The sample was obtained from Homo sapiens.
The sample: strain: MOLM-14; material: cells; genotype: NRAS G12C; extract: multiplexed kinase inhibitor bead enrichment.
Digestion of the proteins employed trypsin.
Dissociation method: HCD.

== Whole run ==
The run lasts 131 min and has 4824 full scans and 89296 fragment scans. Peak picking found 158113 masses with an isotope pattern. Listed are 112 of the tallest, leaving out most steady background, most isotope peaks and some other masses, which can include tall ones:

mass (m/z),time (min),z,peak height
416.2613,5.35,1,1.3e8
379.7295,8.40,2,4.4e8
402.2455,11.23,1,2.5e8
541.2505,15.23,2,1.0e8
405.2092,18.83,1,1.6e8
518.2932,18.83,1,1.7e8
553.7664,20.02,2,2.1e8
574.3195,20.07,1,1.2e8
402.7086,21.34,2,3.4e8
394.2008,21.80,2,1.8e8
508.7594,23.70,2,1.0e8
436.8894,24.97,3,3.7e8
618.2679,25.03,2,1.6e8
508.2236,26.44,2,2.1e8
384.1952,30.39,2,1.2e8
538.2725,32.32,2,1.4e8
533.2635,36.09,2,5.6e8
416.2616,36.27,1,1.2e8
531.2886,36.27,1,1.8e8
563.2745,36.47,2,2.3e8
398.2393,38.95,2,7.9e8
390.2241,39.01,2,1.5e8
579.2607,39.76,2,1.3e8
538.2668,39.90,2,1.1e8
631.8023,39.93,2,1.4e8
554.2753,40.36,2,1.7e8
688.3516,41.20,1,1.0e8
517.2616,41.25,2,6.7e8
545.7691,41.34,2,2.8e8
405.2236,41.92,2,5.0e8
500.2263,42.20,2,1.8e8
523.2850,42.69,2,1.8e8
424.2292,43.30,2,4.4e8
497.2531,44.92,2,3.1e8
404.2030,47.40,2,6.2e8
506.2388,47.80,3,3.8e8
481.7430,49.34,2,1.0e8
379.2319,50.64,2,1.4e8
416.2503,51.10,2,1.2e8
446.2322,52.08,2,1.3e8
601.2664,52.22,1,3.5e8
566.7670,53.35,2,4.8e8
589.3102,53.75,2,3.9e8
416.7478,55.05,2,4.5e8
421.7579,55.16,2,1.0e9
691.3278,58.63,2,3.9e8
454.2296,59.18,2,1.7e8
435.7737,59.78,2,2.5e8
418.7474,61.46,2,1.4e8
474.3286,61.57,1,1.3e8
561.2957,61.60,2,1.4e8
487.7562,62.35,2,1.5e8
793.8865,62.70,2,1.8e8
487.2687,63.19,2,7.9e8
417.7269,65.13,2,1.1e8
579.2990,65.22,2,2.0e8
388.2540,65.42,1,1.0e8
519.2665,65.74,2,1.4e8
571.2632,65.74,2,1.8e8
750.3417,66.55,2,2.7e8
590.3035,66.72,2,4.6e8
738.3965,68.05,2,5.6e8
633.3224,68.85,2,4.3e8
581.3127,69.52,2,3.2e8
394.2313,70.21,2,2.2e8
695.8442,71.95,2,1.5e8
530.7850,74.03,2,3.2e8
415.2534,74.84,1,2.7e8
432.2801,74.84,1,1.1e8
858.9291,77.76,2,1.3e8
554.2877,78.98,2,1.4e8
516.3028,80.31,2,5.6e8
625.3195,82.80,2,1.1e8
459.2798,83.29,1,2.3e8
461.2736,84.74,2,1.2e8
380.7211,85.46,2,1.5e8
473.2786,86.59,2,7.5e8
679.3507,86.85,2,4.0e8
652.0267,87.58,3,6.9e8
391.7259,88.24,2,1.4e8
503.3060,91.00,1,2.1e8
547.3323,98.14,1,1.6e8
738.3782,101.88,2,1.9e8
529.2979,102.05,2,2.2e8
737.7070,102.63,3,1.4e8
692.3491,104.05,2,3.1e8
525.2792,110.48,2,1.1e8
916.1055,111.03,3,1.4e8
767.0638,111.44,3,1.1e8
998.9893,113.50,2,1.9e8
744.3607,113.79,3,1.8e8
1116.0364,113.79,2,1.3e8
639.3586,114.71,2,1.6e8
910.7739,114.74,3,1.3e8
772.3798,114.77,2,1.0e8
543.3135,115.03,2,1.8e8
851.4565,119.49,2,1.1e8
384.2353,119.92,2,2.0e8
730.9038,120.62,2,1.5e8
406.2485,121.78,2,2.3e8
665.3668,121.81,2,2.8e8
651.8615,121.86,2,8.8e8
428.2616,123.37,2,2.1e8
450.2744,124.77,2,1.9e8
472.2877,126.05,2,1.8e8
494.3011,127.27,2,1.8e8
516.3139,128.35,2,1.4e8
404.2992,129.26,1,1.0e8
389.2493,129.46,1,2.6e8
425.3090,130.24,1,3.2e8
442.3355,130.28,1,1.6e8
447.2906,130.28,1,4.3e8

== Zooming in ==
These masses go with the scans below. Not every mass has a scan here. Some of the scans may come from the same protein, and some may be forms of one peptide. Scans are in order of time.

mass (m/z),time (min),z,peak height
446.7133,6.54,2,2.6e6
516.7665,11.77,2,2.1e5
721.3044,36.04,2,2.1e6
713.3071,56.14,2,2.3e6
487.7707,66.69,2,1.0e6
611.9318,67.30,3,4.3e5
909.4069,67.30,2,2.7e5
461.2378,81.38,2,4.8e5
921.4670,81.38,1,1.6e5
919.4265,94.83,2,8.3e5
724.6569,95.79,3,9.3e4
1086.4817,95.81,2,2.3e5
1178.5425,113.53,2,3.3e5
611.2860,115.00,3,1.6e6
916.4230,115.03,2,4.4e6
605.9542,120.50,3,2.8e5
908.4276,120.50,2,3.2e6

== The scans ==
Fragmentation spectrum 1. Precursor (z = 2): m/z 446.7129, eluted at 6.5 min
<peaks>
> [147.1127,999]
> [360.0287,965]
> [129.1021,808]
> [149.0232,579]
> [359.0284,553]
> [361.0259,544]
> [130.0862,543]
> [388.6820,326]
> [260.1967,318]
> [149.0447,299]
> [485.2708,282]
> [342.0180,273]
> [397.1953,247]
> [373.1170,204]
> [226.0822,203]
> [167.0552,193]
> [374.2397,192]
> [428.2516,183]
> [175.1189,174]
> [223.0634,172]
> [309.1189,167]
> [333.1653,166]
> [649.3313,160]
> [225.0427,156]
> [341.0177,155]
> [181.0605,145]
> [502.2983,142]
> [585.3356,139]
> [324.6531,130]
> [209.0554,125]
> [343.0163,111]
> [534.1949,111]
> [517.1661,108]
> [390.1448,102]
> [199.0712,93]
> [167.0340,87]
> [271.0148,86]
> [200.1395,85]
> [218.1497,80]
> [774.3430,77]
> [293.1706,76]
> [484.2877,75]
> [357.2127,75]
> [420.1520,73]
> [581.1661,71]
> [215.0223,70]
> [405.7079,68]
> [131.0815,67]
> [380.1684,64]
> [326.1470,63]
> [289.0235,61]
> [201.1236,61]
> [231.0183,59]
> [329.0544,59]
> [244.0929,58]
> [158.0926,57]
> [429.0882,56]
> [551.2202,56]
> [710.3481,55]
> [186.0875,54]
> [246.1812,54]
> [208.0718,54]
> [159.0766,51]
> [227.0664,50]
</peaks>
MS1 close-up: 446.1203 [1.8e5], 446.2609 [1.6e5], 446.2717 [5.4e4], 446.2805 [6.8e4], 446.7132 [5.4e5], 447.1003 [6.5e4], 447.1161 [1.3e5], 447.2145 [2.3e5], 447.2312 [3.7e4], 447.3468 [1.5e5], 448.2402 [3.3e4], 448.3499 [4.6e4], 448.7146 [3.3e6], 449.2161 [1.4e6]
Proposed peptide: ENM[Oxidation]QNIK
Match confidence: very high, 99%
Source protein: Serine/threonine-protein kinase RIO2 (RIOK2, Q9BVS4)
Peaks accounted for: 129.1021 y1-H2O; 130.0862 y1-NH3; 147.1127 y1; 226.0822 b2-H2O; 227.0664 b2-NH3; 244.0929 b2; 260.1967 y2; 357.2127 y3-NH3; 373.1170 b3-H2O; 374.2397 y3; 390.1448 NM[Oxidation]Q internal; 484.2877 y4-H2O; 485.2708 y4-NH3; 502.2983 y4; 585.3356 y5-CH4SO; 649.3313 y5

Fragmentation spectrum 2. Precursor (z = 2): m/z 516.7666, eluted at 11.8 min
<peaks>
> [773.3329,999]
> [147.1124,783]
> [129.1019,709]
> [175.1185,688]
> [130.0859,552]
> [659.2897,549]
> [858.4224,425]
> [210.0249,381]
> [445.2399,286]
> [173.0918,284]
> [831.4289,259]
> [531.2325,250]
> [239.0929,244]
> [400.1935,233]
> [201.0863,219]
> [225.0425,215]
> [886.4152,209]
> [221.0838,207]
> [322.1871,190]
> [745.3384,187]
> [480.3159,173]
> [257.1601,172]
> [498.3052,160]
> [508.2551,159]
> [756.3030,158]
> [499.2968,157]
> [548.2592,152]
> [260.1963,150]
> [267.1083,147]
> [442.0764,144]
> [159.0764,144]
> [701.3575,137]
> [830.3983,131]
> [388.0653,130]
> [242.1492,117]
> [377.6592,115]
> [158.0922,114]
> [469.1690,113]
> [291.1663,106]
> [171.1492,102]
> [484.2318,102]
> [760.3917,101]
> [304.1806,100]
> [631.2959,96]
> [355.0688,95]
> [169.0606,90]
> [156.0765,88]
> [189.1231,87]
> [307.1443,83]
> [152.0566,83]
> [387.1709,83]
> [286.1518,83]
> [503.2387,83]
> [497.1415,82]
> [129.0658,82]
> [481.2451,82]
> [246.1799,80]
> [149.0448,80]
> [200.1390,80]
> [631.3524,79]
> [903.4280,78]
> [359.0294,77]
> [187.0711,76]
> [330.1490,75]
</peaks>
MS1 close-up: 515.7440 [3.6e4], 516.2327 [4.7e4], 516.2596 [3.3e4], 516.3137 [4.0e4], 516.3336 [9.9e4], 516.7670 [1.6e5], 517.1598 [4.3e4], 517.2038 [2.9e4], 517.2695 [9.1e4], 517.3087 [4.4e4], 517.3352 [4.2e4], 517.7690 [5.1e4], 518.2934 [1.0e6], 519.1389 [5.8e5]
Proposed peptide: RENMQNIK
Match confidence: very high, 99%
Source protein: Serine/threonine-protein kinase RIO2 (RIOK2, Q9BVS4)
Peaks accounted for: 129.1019 y1-H2O; 130.0859 y1-NH3; 147.1124 y1; 260.1963 y2; 286.1518 b2; 330.1490 b5^2; 387.1709 b6^2; 400.1935 b3; 503.2387 a4; 508.2551 precursor-NH3^2; 531.2325 b4; 631.2959 a5; 659.2897 b5; 745.3384 a6; 756.3030 b6-NH3; 773.3329 b6; 858.4224 a7; 886.4152 b7

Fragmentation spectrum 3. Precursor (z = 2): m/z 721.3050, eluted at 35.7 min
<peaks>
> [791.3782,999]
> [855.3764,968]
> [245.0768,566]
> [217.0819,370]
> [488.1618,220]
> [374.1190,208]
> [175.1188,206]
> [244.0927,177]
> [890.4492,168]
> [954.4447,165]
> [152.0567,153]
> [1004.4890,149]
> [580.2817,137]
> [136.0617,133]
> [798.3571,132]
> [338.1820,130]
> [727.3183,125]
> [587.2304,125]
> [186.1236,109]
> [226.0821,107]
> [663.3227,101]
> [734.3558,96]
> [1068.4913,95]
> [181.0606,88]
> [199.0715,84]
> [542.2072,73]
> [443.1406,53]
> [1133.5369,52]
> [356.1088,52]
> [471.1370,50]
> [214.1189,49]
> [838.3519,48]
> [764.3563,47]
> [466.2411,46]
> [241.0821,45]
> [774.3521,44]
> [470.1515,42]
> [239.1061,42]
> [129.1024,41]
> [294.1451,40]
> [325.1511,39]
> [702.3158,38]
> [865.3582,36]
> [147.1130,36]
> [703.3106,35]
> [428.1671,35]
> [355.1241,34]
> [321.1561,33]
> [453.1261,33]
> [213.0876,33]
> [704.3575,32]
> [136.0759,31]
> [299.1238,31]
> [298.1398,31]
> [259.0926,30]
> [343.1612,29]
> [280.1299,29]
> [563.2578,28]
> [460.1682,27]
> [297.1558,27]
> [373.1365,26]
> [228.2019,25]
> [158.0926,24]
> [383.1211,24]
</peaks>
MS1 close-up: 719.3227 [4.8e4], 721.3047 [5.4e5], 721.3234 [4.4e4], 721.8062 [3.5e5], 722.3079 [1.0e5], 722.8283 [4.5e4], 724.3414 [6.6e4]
Proposed peptide: DEENVGAM[Oxidation]NQYR
Match confidence: very high, 99%
Source protein: Serine/threonine-protein kinase RIO2 (RIOK2, Q9BVS4)
Peaks accounted for: 136.0759 imm. Y; 158.0926 y1-NH3; 175.1188 y1; 186.1236 NV-CO internal; 214.1189 NV internal; 217.0819 a2; 226.0821 EN-H2O internal; 241.0821 EE-H2O internal; 244.0927 EN internal; 245.0768 b2; 259.0926 EE internal; 321.1561 y2-NH3; 325.1511 ENV-H2O internal; 338.1820 y2; 343.1612 ENV internal; 355.1241 EEN-H2O internal; 356.1088 b3-H2O; 373.1365 EEN internal; 374.1190 b3; 460.1682 a4; 466.2411 y3; 470.1515 b4-H2O; 471.1370 b4-NH3; 488.1618 b4; 563.2578 y4-NH3; 580.2817 y4; 587.2304 b5; 663.3227 y5-CH4SO; 727.3183 y5; 734.3558 y6-CH4SO; 791.3782 y7-CH4SO; 798.3571 y6; 838.3519 y7-NH3; 855.3764 y7; 890.4492 y8-CH4SO; 954.4447 y8; 1004.4890 y9-CH4SO; 1068.4913 y9; 1133.5369 y10-CH4SO

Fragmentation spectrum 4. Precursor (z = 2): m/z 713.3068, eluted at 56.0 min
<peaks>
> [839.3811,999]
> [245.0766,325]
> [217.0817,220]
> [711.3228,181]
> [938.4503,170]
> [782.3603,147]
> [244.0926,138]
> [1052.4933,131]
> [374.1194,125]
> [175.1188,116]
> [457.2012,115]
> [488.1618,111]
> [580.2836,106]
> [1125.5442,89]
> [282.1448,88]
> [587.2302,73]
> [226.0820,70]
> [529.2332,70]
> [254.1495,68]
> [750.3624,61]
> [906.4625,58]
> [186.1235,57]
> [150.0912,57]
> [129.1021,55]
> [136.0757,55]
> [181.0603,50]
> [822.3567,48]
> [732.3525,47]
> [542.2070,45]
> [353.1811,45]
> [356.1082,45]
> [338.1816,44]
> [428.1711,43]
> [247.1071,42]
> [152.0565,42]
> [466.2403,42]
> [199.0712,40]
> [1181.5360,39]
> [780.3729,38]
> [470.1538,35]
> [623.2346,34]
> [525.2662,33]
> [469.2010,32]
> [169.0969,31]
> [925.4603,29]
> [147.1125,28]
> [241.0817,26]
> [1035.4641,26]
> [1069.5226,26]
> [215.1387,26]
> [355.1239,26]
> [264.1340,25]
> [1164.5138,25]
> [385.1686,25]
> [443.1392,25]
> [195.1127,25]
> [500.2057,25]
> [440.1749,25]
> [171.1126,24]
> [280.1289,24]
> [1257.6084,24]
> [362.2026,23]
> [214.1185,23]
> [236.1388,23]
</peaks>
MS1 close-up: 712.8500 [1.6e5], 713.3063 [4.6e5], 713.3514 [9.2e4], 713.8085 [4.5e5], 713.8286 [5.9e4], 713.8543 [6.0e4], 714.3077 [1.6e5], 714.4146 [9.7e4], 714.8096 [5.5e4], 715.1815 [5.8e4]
Relative to scan 3, the neutral mass is about 16.00 Da lighter. Recurring here: scan 3's b2, b3, b4, b5, y1, y2, y3 and y4. Shifted by that mass: that scan's y5 to 711.3228, y6 to 782.3603, y7 to 839.3811, y8 to 938.4503, y9 to 1052.4933.
Proposed peptide: DEENVGAMNQYR
Match confidence: very high, 99%
Source protein: Serine/threonine-protein kinase RIO2 (RIOK2, Q9BVS4)
Peaks accounted for: 136.0757 imm. Y; 175.1188 y1; 186.1235 NV-CO internal; 214.1185 NV internal; 217.0817 a2; 226.0820 EN-H2O internal; 244.0926 EN internal; 245.0766 b2; 338.1816 y2; 356.1082 b3-H2O; 374.1194 b3; 466.2403 y3; 470.1538 b4-H2O; 488.1618 b4; 580.2836 y4; 587.2302 b5; 711.3228 y5; 782.3603 y6; 822.3567 y7-NH3; 839.3811 y7; 938.4503 y8; 1035.4641 y9-NH3; 1052.4933 y9; 1164.5138 y10-NH3; 1181.5360 y10

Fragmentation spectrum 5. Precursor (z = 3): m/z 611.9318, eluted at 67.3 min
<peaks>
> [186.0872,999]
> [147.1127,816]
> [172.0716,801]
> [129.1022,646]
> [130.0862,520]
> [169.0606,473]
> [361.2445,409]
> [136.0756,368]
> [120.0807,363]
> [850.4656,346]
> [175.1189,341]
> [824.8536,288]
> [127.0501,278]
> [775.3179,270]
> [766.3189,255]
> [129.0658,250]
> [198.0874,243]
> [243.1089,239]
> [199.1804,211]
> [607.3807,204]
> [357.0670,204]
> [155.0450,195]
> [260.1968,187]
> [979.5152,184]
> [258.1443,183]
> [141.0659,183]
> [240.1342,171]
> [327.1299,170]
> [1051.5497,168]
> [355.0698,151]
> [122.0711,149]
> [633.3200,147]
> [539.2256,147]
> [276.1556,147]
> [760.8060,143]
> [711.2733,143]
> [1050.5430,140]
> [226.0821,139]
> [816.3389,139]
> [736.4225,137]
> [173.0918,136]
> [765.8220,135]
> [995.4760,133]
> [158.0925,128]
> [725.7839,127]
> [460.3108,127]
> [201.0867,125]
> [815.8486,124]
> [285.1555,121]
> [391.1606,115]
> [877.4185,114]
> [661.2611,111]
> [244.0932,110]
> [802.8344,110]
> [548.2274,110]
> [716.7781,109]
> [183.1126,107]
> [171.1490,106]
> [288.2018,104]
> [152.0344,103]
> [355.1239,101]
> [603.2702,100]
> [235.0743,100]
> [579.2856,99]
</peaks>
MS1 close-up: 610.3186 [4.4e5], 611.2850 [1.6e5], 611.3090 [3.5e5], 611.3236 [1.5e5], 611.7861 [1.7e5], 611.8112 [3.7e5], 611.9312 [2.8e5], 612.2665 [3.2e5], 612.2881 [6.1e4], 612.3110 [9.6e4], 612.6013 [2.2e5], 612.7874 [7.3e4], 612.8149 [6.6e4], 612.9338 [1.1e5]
Proposed peptide: GQVVENNSVTEFSEEK plus a calcium ion in place of two protons (+37.947 Da), site not determined
Match confidence: low, 40%
Source protein: Serine/threonine-protein kinase RIO2 (RIOK2, Q9BVS4), if the peptide is right
Peaks accounted for: 120.0807 imm. F; 129.1022 y1-H2O; 130.0862 y1-NH3; 147.1127 y1; 158.0925 a2; 169.0606 b2-NH3; 186.0872 b2; 258.1443 y2-H2O; 276.1556 y2; 285.1555 b3; 661.2611 y11^2; 716.7781 y12-H2O^2; 725.7839 y12^2; 766.3189 y13-H2O^2; 775.3179 y13^2; 815.8486 y14-H2O^2; 816.3389 y14-NH3^2; 824.8536 y14^2

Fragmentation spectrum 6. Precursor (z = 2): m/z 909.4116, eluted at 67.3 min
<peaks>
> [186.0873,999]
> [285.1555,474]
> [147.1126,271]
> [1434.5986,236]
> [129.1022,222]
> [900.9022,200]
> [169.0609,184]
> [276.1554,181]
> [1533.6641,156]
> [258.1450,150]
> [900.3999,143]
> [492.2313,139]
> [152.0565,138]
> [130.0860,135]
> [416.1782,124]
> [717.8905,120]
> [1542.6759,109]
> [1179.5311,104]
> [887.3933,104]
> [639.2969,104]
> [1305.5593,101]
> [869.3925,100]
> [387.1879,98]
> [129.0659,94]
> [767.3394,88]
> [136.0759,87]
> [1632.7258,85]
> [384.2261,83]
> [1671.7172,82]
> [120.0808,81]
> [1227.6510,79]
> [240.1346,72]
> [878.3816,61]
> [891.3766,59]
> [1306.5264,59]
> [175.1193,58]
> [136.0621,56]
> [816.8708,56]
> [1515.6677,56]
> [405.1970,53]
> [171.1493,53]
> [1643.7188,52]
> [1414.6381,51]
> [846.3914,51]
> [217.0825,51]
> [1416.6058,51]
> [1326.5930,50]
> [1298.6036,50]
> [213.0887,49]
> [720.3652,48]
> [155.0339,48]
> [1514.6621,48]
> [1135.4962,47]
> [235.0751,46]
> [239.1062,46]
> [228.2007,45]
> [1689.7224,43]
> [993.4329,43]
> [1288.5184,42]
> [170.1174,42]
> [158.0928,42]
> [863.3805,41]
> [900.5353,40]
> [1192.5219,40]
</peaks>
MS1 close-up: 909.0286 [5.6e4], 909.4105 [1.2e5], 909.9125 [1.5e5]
Proposed peptide: GQVVENNSVTEFSEEK with a sodium ion in place of a proton (+21.982 Da) (unlocalised)
Match confidence: high, 90%
Source protein: Serine/threonine-protein kinase RIO2 (RIOK2, Q9BVS4)
Peaks accounted for: 120.0808 imm. F; 129.1022 y1-H2O; 130.0860 y1-NH3; 147.1126 y1; 158.0928 a2; 169.0609 b2-NH3; 186.0873 b2; 217.0825 SE internal; 258.1450 y2-H2O; 276.1554 y2; 285.1555 b3; 384.2261 b4; 387.1879 y3-H2O; 405.1970 y3; 492.2313 y4; 639.2969 y5; 767.3394 y13^2; 816.8708 y14^2; 891.3766 y7; 900.3999 precursor-H2O^2; 900.9022 precursor-NH3^2; 1179.5311 b11; 1288.5184 y11-NH3; 1298.6036 a12; 1305.5593 y11; 1326.5930 b12; 1416.6058 y12-H2O; 1434.5986 y12; 1515.6677 y13-H2O; 1533.6641 y13; 1542.6759 b14; 1632.7258 y14; 1643.7188 a15; 1671.7172 b15

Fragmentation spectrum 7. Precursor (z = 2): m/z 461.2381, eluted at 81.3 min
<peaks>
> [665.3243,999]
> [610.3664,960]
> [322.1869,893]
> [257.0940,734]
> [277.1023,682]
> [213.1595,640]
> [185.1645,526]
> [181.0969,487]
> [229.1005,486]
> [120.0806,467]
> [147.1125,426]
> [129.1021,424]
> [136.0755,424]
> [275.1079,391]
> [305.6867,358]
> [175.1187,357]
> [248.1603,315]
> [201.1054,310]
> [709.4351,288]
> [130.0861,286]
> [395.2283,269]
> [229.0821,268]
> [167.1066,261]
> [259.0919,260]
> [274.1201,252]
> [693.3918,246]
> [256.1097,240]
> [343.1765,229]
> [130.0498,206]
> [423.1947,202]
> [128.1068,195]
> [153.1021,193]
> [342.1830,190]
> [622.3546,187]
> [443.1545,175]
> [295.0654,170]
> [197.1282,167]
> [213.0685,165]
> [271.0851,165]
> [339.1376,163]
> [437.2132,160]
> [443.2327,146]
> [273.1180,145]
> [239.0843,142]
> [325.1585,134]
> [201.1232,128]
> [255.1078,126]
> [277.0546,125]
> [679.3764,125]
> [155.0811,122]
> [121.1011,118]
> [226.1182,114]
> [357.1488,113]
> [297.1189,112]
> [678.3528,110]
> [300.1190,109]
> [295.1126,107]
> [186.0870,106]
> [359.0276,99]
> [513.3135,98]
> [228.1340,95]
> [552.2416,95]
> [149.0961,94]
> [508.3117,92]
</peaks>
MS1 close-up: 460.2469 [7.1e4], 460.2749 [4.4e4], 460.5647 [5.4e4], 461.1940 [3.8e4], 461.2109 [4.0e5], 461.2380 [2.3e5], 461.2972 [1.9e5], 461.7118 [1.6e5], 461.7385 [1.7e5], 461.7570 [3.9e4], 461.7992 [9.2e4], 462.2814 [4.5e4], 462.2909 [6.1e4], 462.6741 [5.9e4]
Proposed peptide: [Acetyl]-GEANIFTK
Match confidence: high, 85%
Source protein: Serine/threonine-protein kinase RIO2 (RIOK2, Q9BVS4)
Peaks accounted for: 120.0806 imm. F; 129.1021 y1-H2O; 130.0861 y1-NH3; 147.1125 y1; 229.0821 b2; 248.1603 y2; 300.1190 b3; 395.2283 y3; 508.3117 y4; 622.3546 y5; 693.3918 y6

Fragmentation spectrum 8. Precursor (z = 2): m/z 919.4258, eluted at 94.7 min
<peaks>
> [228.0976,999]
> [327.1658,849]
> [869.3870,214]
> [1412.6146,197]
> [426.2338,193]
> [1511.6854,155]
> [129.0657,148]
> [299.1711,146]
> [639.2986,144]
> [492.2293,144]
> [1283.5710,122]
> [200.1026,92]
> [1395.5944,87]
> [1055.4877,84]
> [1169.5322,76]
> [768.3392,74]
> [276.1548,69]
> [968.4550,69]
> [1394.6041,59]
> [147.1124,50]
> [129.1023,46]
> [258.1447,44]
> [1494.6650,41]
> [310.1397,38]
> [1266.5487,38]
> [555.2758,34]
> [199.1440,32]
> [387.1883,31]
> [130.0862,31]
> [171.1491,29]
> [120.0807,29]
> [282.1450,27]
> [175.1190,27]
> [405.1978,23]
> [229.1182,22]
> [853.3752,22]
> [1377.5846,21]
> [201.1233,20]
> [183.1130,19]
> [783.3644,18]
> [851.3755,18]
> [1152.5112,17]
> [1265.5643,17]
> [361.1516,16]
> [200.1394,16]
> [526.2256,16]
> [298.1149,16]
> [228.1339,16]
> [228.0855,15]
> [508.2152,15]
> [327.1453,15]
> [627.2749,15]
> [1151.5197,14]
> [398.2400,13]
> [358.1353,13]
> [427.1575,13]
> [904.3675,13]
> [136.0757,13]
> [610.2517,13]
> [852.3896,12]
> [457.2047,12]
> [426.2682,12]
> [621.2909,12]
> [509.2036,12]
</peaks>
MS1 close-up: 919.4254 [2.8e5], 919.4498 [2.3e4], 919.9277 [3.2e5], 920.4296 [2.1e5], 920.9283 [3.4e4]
Compared with scan 6, the neutral mass is about 20.03 Da heavier. The peaks in common include that scan's y1, y2, y3, y4 and y5.
Proposed peptide: [Acetyl]-GQVVENNSVTEFSEEK
Match confidence: high, 85%
Source protein: Serine/threonine-protein kinase RIO2 (RIOK2, Q9BVS4)
Peaks accounted for: 120.0807 imm. F; 129.1023 y1-H2O; 130.0862 y1-NH3; 147.1124 y1; 171.1491 VV-CO internal; 183.1130 VT-H2O internal; 199.1440 VV internal; 200.1026 a2; 200.1394 QV-CO internal; 201.1233 VT internal; 228.0976 b2; 228.1339 QV internal; 229.1182 VE internal; 258.1447 y2-H2O; 276.1548 y2; 299.1711 a3; 310.1397 b3-NH3; 327.1658 b3; 358.1353 ENN internal; 387.1883 y3-H2O; 398.2400 a4; 405.1978 y3; 426.2338 b4; 457.2047 VENN internal; 492.2293 y4; 555.2758 b5; 621.2909 y5-H2O; 639.2986 y5; 768.3392 y6; 783.3644 b7; 851.3755 y7-H2O; 852.3896 b8-H2O; 853.3752 b8-NH3; 869.3870 y7; 968.4550 y8; 1055.4877 y9; 1151.5197 y10-H2O; 1152.5112 y10-NH3; 1169.5322 y10; 1265.5643 y11-H2O; 1266.5487 y11-NH3; 1283.5710 y11; 1394.6041 y12-H2O; 1395.5944 y12-NH3; 1412.6146 y12; 1494.6650 y13-NH3; 1511.6854 y13

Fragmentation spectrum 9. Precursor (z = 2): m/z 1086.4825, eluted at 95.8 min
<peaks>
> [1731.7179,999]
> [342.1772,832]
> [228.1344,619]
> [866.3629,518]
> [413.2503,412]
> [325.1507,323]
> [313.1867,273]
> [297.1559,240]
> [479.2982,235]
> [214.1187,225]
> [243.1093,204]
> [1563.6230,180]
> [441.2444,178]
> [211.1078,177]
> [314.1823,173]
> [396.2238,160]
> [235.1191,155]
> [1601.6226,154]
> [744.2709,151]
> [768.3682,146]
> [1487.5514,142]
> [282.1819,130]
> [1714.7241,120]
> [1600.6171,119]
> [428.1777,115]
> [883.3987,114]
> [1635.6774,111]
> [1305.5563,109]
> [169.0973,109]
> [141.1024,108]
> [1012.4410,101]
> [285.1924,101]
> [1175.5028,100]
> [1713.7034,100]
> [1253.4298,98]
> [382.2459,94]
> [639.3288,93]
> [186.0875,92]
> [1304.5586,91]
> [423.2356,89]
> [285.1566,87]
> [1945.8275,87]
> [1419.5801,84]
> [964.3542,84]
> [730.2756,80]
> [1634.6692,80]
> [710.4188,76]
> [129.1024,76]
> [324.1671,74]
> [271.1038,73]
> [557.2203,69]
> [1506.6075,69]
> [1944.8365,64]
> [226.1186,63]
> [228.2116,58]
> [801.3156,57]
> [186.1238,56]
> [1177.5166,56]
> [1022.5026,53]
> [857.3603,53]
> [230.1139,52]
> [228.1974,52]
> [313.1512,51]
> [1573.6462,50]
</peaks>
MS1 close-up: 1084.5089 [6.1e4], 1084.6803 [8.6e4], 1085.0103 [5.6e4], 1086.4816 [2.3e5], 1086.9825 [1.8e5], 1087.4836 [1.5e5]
Proposed peptide: VQGGVPAGSDEYEDEC[Carbamidomethyl]PHLI
Match confidence: very high, 99%
Source protein: Serine/threonine-protein kinase RIO2 (RIOK2, Q9BVS4)
Peaks accounted for: 141.1024 PA-CO internal; 169.0973 PA internal; 186.0875 QG internal; 211.1078 b2-NH3; 214.1187 GGV internal; 226.1186 PAG internal; 228.1344 b2; 235.1191 PH internal; 243.1093 QGG internal; 285.1566 b3; 313.1512 PAGS internal; 314.1823 a4; 324.1671 b4-H2O; 325.1507 b4-NH3; 342.1772 b4; 382.2459 y3; 413.2503 a5; 423.2356 b5-H2O; 428.1777 PAGSD internal; 441.2444 b5; 479.2982 y4; 557.2203 PAGSDE internal; 639.3288 y5; 768.3682 y6; 857.3603 y15-H2O^2; 866.3629 y15^2; 883.3987 y7; 1012.4410 y8; 1175.5028 y9; 1304.5586 y10; 1305.5563 y10+i; 1419.5801 y11; 1506.6075 y12; 1563.6230 y13; 1634.6692 y14; 1635.6774 y14+i; 1713.7034 y15-H2O; 1731.7179 y15; 1944.8365 y18; 1945.8275 y18+i

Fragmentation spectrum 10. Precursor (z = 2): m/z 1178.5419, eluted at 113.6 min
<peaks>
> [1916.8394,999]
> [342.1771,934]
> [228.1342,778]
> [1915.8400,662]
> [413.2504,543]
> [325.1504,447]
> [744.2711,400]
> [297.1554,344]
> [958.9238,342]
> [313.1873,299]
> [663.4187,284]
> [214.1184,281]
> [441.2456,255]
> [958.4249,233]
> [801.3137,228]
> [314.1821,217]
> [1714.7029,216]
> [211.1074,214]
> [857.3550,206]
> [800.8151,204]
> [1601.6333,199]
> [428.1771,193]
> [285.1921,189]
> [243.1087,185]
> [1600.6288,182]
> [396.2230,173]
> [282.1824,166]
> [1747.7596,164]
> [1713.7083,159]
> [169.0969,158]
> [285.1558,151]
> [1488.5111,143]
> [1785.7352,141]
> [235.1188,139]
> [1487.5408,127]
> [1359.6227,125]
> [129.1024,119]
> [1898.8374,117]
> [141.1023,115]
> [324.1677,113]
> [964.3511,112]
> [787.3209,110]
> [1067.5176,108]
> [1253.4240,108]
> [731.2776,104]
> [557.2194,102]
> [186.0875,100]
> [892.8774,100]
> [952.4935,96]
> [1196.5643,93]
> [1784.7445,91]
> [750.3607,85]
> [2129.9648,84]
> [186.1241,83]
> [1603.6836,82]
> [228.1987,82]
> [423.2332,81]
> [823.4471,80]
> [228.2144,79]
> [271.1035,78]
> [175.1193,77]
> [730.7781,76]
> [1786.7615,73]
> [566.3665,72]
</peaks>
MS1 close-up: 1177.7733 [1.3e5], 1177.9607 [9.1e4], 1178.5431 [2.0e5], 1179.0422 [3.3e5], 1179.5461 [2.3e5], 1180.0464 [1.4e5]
Compared with scan 9, this peptide measures about 184.12 Da heavier. Recurring here: that scan's b2, b3, b4 and b5. Shifted by that mass: that scan's y3 to 566.3665 (y5 here), y4 to 663.4187 (y6 here), y5 to 823.4471 (y7 here), y6 to 952.4935 (y8 here), y7 to 1067.5176 (y9 here).
Proposed peptide: VQGGVPAGSDEYEDEC[Carbamidomethyl]PHLIAL
Match confidence: very high, 99%
Source protein: Serine/threonine-protein kinase RIO2 (RIOK2, Q9BVS4)
Peaks accounted for: 211.1074 b2-NH3; 214.1184 GGV internal; 228.1342 b2; 243.1087 QGG internal; 285.1558 b3; 314.1821 a4; 324.1677 b4-H2O; 325.1504 b4-NH3; 342.1771 b4; 413.2504 a5; 423.2332 b5-H2O; 428.1771 PAGSD internal; 441.2456 b5; 557.2194 PAGSDE internal; 566.3665 y5; 663.4187 y6; 823.4471 y7; 952.4935 y8; 958.4249 y17^2; 958.9238 y17^2+i; 1067.5176 y9; 1196.5643 y10; 1359.6227 y11; 1603.6836 y13; 1747.7596 y15; 1915.8400 y17; 1916.8394 y17+i

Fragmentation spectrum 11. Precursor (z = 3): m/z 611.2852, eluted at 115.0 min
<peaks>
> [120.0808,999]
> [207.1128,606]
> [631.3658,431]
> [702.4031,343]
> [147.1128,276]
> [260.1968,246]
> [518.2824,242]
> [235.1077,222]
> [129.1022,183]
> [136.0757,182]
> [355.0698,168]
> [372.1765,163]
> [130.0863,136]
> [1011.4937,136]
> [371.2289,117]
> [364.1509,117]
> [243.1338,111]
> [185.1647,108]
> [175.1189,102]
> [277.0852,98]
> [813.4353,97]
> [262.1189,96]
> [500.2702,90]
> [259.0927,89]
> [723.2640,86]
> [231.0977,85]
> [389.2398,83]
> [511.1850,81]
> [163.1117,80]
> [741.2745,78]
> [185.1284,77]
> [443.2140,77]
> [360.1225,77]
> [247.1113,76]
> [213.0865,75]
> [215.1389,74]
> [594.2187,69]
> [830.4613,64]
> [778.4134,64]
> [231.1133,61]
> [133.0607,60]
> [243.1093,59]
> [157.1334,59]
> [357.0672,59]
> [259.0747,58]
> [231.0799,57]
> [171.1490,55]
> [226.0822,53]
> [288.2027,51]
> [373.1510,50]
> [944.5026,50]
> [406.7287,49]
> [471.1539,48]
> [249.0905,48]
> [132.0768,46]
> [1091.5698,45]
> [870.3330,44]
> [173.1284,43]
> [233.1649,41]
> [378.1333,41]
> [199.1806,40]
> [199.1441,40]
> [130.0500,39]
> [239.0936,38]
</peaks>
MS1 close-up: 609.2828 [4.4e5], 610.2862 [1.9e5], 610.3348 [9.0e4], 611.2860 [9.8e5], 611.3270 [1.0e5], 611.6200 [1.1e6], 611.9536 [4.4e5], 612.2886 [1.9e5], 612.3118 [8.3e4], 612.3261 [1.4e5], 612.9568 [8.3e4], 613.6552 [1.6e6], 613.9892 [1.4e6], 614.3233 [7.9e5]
Proposed peptide: SFEM[Oxidation]TEFNQALEEIK
Match confidence: very high, 99%
Source protein: Serine/threonine-protein kinase RIO2 (RIOK2, Q9BVS4)
Peaks accounted for: 120.0808 imm. F; 129.1022 y1-H2O; 130.0863 y1-NH3; 147.1128 y1; 157.1334 AL-CO internal; 185.1284 AL internal; 207.1128 a2; 213.0865 TE-H2O internal; 215.1389 LE-CO internal; 231.0799 M[Oxidation]T-H2O internal; 231.0977 TE internal; 235.1077 b2; 243.1093 NQ internal; 243.1338 LE internal; 249.0905 M[Oxidation]T internal; 259.0747 EM[Oxidation]-H2O internal; 259.0927 EE internal; 260.1968 y2; 262.1189 FN internal; 277.0852 EM[Oxidation] internal; 360.1225 EM[Oxidation]T-H2O internal; 364.1509 b3; 371.2289 y3-H2O; 372.1765 LEE internal; 378.1333 EM[Oxidation]T internal; 389.2398 y3; 406.7287 y7-H2O^2; 443.2140 ALEE internal; 500.2702 y4-H2O; 511.1850 b4; 518.2824 y4; 594.2187 b5-H2O; 631.3658 y5; 702.4031 y6; 723.2640 b6-H2O; 741.2745 b6; 813.4353 y7-NH3; 830.4613 y7; 870.3330 b7-H2O; 944.5026 y8; 1091.5698 y9

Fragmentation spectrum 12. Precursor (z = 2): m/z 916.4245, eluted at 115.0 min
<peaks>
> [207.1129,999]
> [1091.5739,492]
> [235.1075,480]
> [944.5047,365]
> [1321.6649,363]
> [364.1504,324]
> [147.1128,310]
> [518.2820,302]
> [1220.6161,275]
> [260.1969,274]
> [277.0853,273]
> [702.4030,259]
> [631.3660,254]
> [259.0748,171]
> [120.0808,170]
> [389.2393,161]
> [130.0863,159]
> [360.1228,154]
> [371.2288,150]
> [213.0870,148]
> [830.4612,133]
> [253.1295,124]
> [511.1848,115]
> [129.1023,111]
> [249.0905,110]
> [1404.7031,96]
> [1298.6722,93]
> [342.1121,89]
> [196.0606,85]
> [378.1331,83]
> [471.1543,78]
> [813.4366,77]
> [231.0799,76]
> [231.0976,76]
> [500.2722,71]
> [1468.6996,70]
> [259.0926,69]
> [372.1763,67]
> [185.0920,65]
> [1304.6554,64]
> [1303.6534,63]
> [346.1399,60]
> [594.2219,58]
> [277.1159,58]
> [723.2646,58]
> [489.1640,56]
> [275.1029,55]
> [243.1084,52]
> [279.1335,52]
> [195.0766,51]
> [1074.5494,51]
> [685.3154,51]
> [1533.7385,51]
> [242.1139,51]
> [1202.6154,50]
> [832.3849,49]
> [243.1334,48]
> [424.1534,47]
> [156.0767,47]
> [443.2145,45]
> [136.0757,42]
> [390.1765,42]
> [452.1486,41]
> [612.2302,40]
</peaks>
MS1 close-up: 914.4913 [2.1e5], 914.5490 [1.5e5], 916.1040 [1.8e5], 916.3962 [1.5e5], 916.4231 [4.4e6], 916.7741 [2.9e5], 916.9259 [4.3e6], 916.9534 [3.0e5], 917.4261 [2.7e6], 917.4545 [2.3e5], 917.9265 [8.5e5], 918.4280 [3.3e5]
Same neutral mass as scan 11, in a different charge state and at about the same time. Shared peaks include that scan's y2, y3, y4, y5, y6, y7, y8 and y9.
Proposed peptide: SFEM[Oxidation]TEFNQALEEIK
Match confidence: very high, 99%
Source protein: Serine/threonine-protein kinase RIO2 (RIOK2, Q9BVS4)
Peaks accounted for: 120.0808 imm. F; 129.1023 y1-H2O; 130.0863 y1-NH3; 147.1128 y1; 207.1129 a2; 213.0870 TE-H2O internal; 231.0799 M[Oxidation]T-H2O internal; 231.0976 TE internal; 235.1075 b2; 243.1084 NQ internal; 243.1334 LE internal; 249.0905 M[Oxidation]T internal; 259.0748 EM[Oxidation]-H2O internal; 259.0926 EE internal; 260.1969 y2; 277.0853 EM[Oxidation] internal; 277.1159 FE internal; 346.1399 b3-H2O; 360.1228 EM[Oxidation]T-H2O internal; 364.1504 b3; 371.2288 y3-H2O; 372.1763 LEE internal; 378.1331 EM[Oxidation]T internal; 389.2393 y3; 390.1765 FNQ internal; 424.1534 FEM[Oxidation] internal; 443.2145 ALEE internal; 500.2722 y4-H2O; 511.1848 b4; 518.2820 y4; 594.2219 b5-H2O; 612.2302 b5; 631.3660 y5; 702.4030 y6; 723.2646 b6-H2O; 813.4366 y7-NH3; 830.4612 y7; 944.5047 y8; 1074.5494 y9-NH3; 1091.5739 y9; 1202.6154 y10-H2O; 1220.6161 y10; 1303.6534 y11-H2O; 1304.6554 y11-H2O+i; 1321.6649 y11; 1404.7031 y12-CH4SO; 1468.6996 y12; 1533.7385 y13-CH4SO

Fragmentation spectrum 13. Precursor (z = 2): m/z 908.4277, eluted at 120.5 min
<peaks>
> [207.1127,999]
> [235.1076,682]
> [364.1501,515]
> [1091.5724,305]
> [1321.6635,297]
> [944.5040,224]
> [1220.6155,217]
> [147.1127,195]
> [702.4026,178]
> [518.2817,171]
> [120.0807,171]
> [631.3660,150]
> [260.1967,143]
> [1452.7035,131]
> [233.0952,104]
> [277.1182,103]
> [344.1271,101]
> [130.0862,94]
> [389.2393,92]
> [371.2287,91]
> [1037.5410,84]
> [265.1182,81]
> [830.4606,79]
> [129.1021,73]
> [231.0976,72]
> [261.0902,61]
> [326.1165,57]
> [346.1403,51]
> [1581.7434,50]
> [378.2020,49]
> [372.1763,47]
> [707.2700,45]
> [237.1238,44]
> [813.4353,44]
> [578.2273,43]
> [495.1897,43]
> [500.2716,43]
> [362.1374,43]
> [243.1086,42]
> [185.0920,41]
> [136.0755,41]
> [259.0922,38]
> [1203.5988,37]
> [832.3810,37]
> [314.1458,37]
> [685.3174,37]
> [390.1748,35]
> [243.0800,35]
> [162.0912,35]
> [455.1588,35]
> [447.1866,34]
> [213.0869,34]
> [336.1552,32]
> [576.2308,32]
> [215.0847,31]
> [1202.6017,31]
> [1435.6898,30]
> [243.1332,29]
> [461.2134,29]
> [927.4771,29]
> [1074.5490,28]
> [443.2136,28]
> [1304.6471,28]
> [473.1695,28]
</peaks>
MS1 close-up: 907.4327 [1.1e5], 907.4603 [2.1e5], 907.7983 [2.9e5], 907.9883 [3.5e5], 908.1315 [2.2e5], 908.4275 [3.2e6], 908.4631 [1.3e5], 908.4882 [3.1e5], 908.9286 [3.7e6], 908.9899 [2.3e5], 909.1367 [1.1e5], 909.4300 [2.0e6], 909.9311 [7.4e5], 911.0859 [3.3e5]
Relative to scan 11, the neutral mass is about 15.99 Da lighter. Recurring here: that scan's y2, y3, y4, y5, y6, y7, y8 and y9. Moved by the same mass: that scan's b4 to 495.1897.
Proposed peptide: SFEMTEFNQALEEIK
Match confidence: very high, 99%
Source protein: Serine/threonine-protein kinase RIO2 (RIOK2, Q9BVS4)
Peaks accounted for: 120.0807 imm. F; 129.1021 y1-H2O; 130.0862 y1-NH3; 147.1127 y1; 207.1127 a2; 213.0869 TE-H2O internal; 215.0847 MT-H2O internal; 231.0976 TE internal; 233.0952 MT internal; 235.1076 b2; 243.0800 EM-H2O internal; 243.1086 NQ internal; 243.1332 LE internal; 259.0922 EE internal; 260.1967 y2; 261.0902 EM internal; 277.1182 FE internal; 314.1458 NQA internal; 336.1552 a3; 344.1271 EMT-H2O internal; 346.1403 b3-H2O; 362.1374 EMT internal; 364.1501 b3; 371.2287 y3-H2O; 372.1763 LEE internal; 389.2393 y3; 390.1748 FNQ internal; 443.2136 ALEE internal; 461.2134 FNQA internal; 495.1897 b4; 500.2716 y4-H2O; 518.2817 y4; 578.2273 b5-H2O; 631.3660 y5; 702.4026 y6; 707.2700 b6-H2O; 813.4353 y7-NH3; 830.4606 y7; 927.4771 y8-NH3; 944.5040 y8; 1074.5490 y9-NH3; 1091.5724 y9; 1202.6017 y10-H2O; 1203.5988 y10-NH3; 1220.6155 y10; 1304.6471 y11-NH3; 1321.6635 y11; 1452.7035 y12; 1581.7434 y13

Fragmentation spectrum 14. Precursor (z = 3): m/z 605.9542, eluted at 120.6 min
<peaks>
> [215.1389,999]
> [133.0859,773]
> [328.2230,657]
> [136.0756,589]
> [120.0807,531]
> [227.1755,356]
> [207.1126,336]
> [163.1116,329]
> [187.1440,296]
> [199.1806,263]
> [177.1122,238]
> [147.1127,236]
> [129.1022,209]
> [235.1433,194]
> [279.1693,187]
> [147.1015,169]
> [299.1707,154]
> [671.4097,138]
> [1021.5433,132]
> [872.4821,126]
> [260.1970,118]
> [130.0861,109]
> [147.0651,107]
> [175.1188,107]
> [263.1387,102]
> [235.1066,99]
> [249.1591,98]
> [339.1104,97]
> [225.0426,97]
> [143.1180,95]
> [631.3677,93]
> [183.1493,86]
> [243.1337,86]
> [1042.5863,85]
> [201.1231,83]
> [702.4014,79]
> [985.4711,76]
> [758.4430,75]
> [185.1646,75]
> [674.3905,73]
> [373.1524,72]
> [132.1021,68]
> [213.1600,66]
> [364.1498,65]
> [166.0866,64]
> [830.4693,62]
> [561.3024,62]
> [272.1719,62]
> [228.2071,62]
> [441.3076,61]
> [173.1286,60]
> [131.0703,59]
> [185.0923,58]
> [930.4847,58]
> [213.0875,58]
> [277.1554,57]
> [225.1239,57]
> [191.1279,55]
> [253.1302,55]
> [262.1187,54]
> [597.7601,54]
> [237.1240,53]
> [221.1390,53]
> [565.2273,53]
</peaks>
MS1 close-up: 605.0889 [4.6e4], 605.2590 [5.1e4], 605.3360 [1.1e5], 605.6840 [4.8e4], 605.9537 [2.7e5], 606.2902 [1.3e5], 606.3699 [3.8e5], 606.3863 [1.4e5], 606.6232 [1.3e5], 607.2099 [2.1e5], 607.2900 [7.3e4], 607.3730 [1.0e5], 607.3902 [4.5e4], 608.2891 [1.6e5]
The same neutral mass as scan 13, at another charge and at about the same time. The peaks in common include that scan's b2, b3, y1, y2, y5, y6 and y7.
Proposed peptide: SFEMTEFNQALEEIK
Match confidence: very high, 99%
Source protein: Serine/threonine-protein kinase RIO2 (RIOK2, Q9BVS4)
Peaks accounted for: 120.0807 imm. F; 129.1022 y1-H2O; 130.0861 y1-NH3; 147.1127 y1; 207.1126 a2; 235.1066 b2; 260.1970 y2; 364.1498 b3; 631.3677 y5; 702.4014 y6; 830.4693 y7

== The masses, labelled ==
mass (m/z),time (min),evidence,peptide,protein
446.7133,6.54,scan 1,ENM[Oxidation]QNIK,RIOK2
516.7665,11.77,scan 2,RENMQNIK,RIOK2
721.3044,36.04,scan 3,DEENVGAM[Oxidation]NQYR,RIOK2
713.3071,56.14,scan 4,DEENVGAMNQYR,RIOK2
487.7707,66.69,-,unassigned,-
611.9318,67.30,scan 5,"GQVVENNSVTEFSEEK and a calcium ion in place of two protons (+37.947 Da), position not fixed by the fragments (only a guess)","RIOK2, if the peptide is right"
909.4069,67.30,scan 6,"GQVVENNSVTEFSEEK, carrying a sodium ion in place of a proton (+21.982 Da) at an undetermined site",RIOK2
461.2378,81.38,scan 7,[Acetyl]-GEANIFTK,RIOK2
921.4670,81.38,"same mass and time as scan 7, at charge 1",[Acetyl]-GEANIFTK,RIOK2
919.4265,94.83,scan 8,[Acetyl]-GQVVENNSVTEFSEEK,RIOK2
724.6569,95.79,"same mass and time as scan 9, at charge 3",VQGGVPAGSDEYEDEC[Carbamidomethyl]PHLI,RIOK2
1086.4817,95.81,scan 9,VQGGVPAGSDEYEDEC[Carbamidomethyl]PHLI,RIOK2
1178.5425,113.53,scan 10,VQGGVPAGSDEYEDEC[Carbamidomethyl]PHLIAL,RIOK2
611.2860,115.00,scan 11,SFEM[Oxidation]TEFNQALEEIK,RIOK2
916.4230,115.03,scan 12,SFEM[Oxidation]TEFNQALEEIK,RIOK2
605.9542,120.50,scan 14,SFEMTEFNQALEEIK,RIOK2
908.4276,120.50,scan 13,SFEMTEFNQALEEIK,RIOK2

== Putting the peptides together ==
- Scans 1, 2, 3, 4, 6, 7, 8, 9, 10, 11, 12, 13 and 14: 8 peptides of Serine/threonine-protein kinase RIO2 (RIOK2, Q9BVS4). These scans cover residues 390-420, 434-455, 467-478, 524-531 and 534-541 of its 552 residues. Scan 5 may belong here too.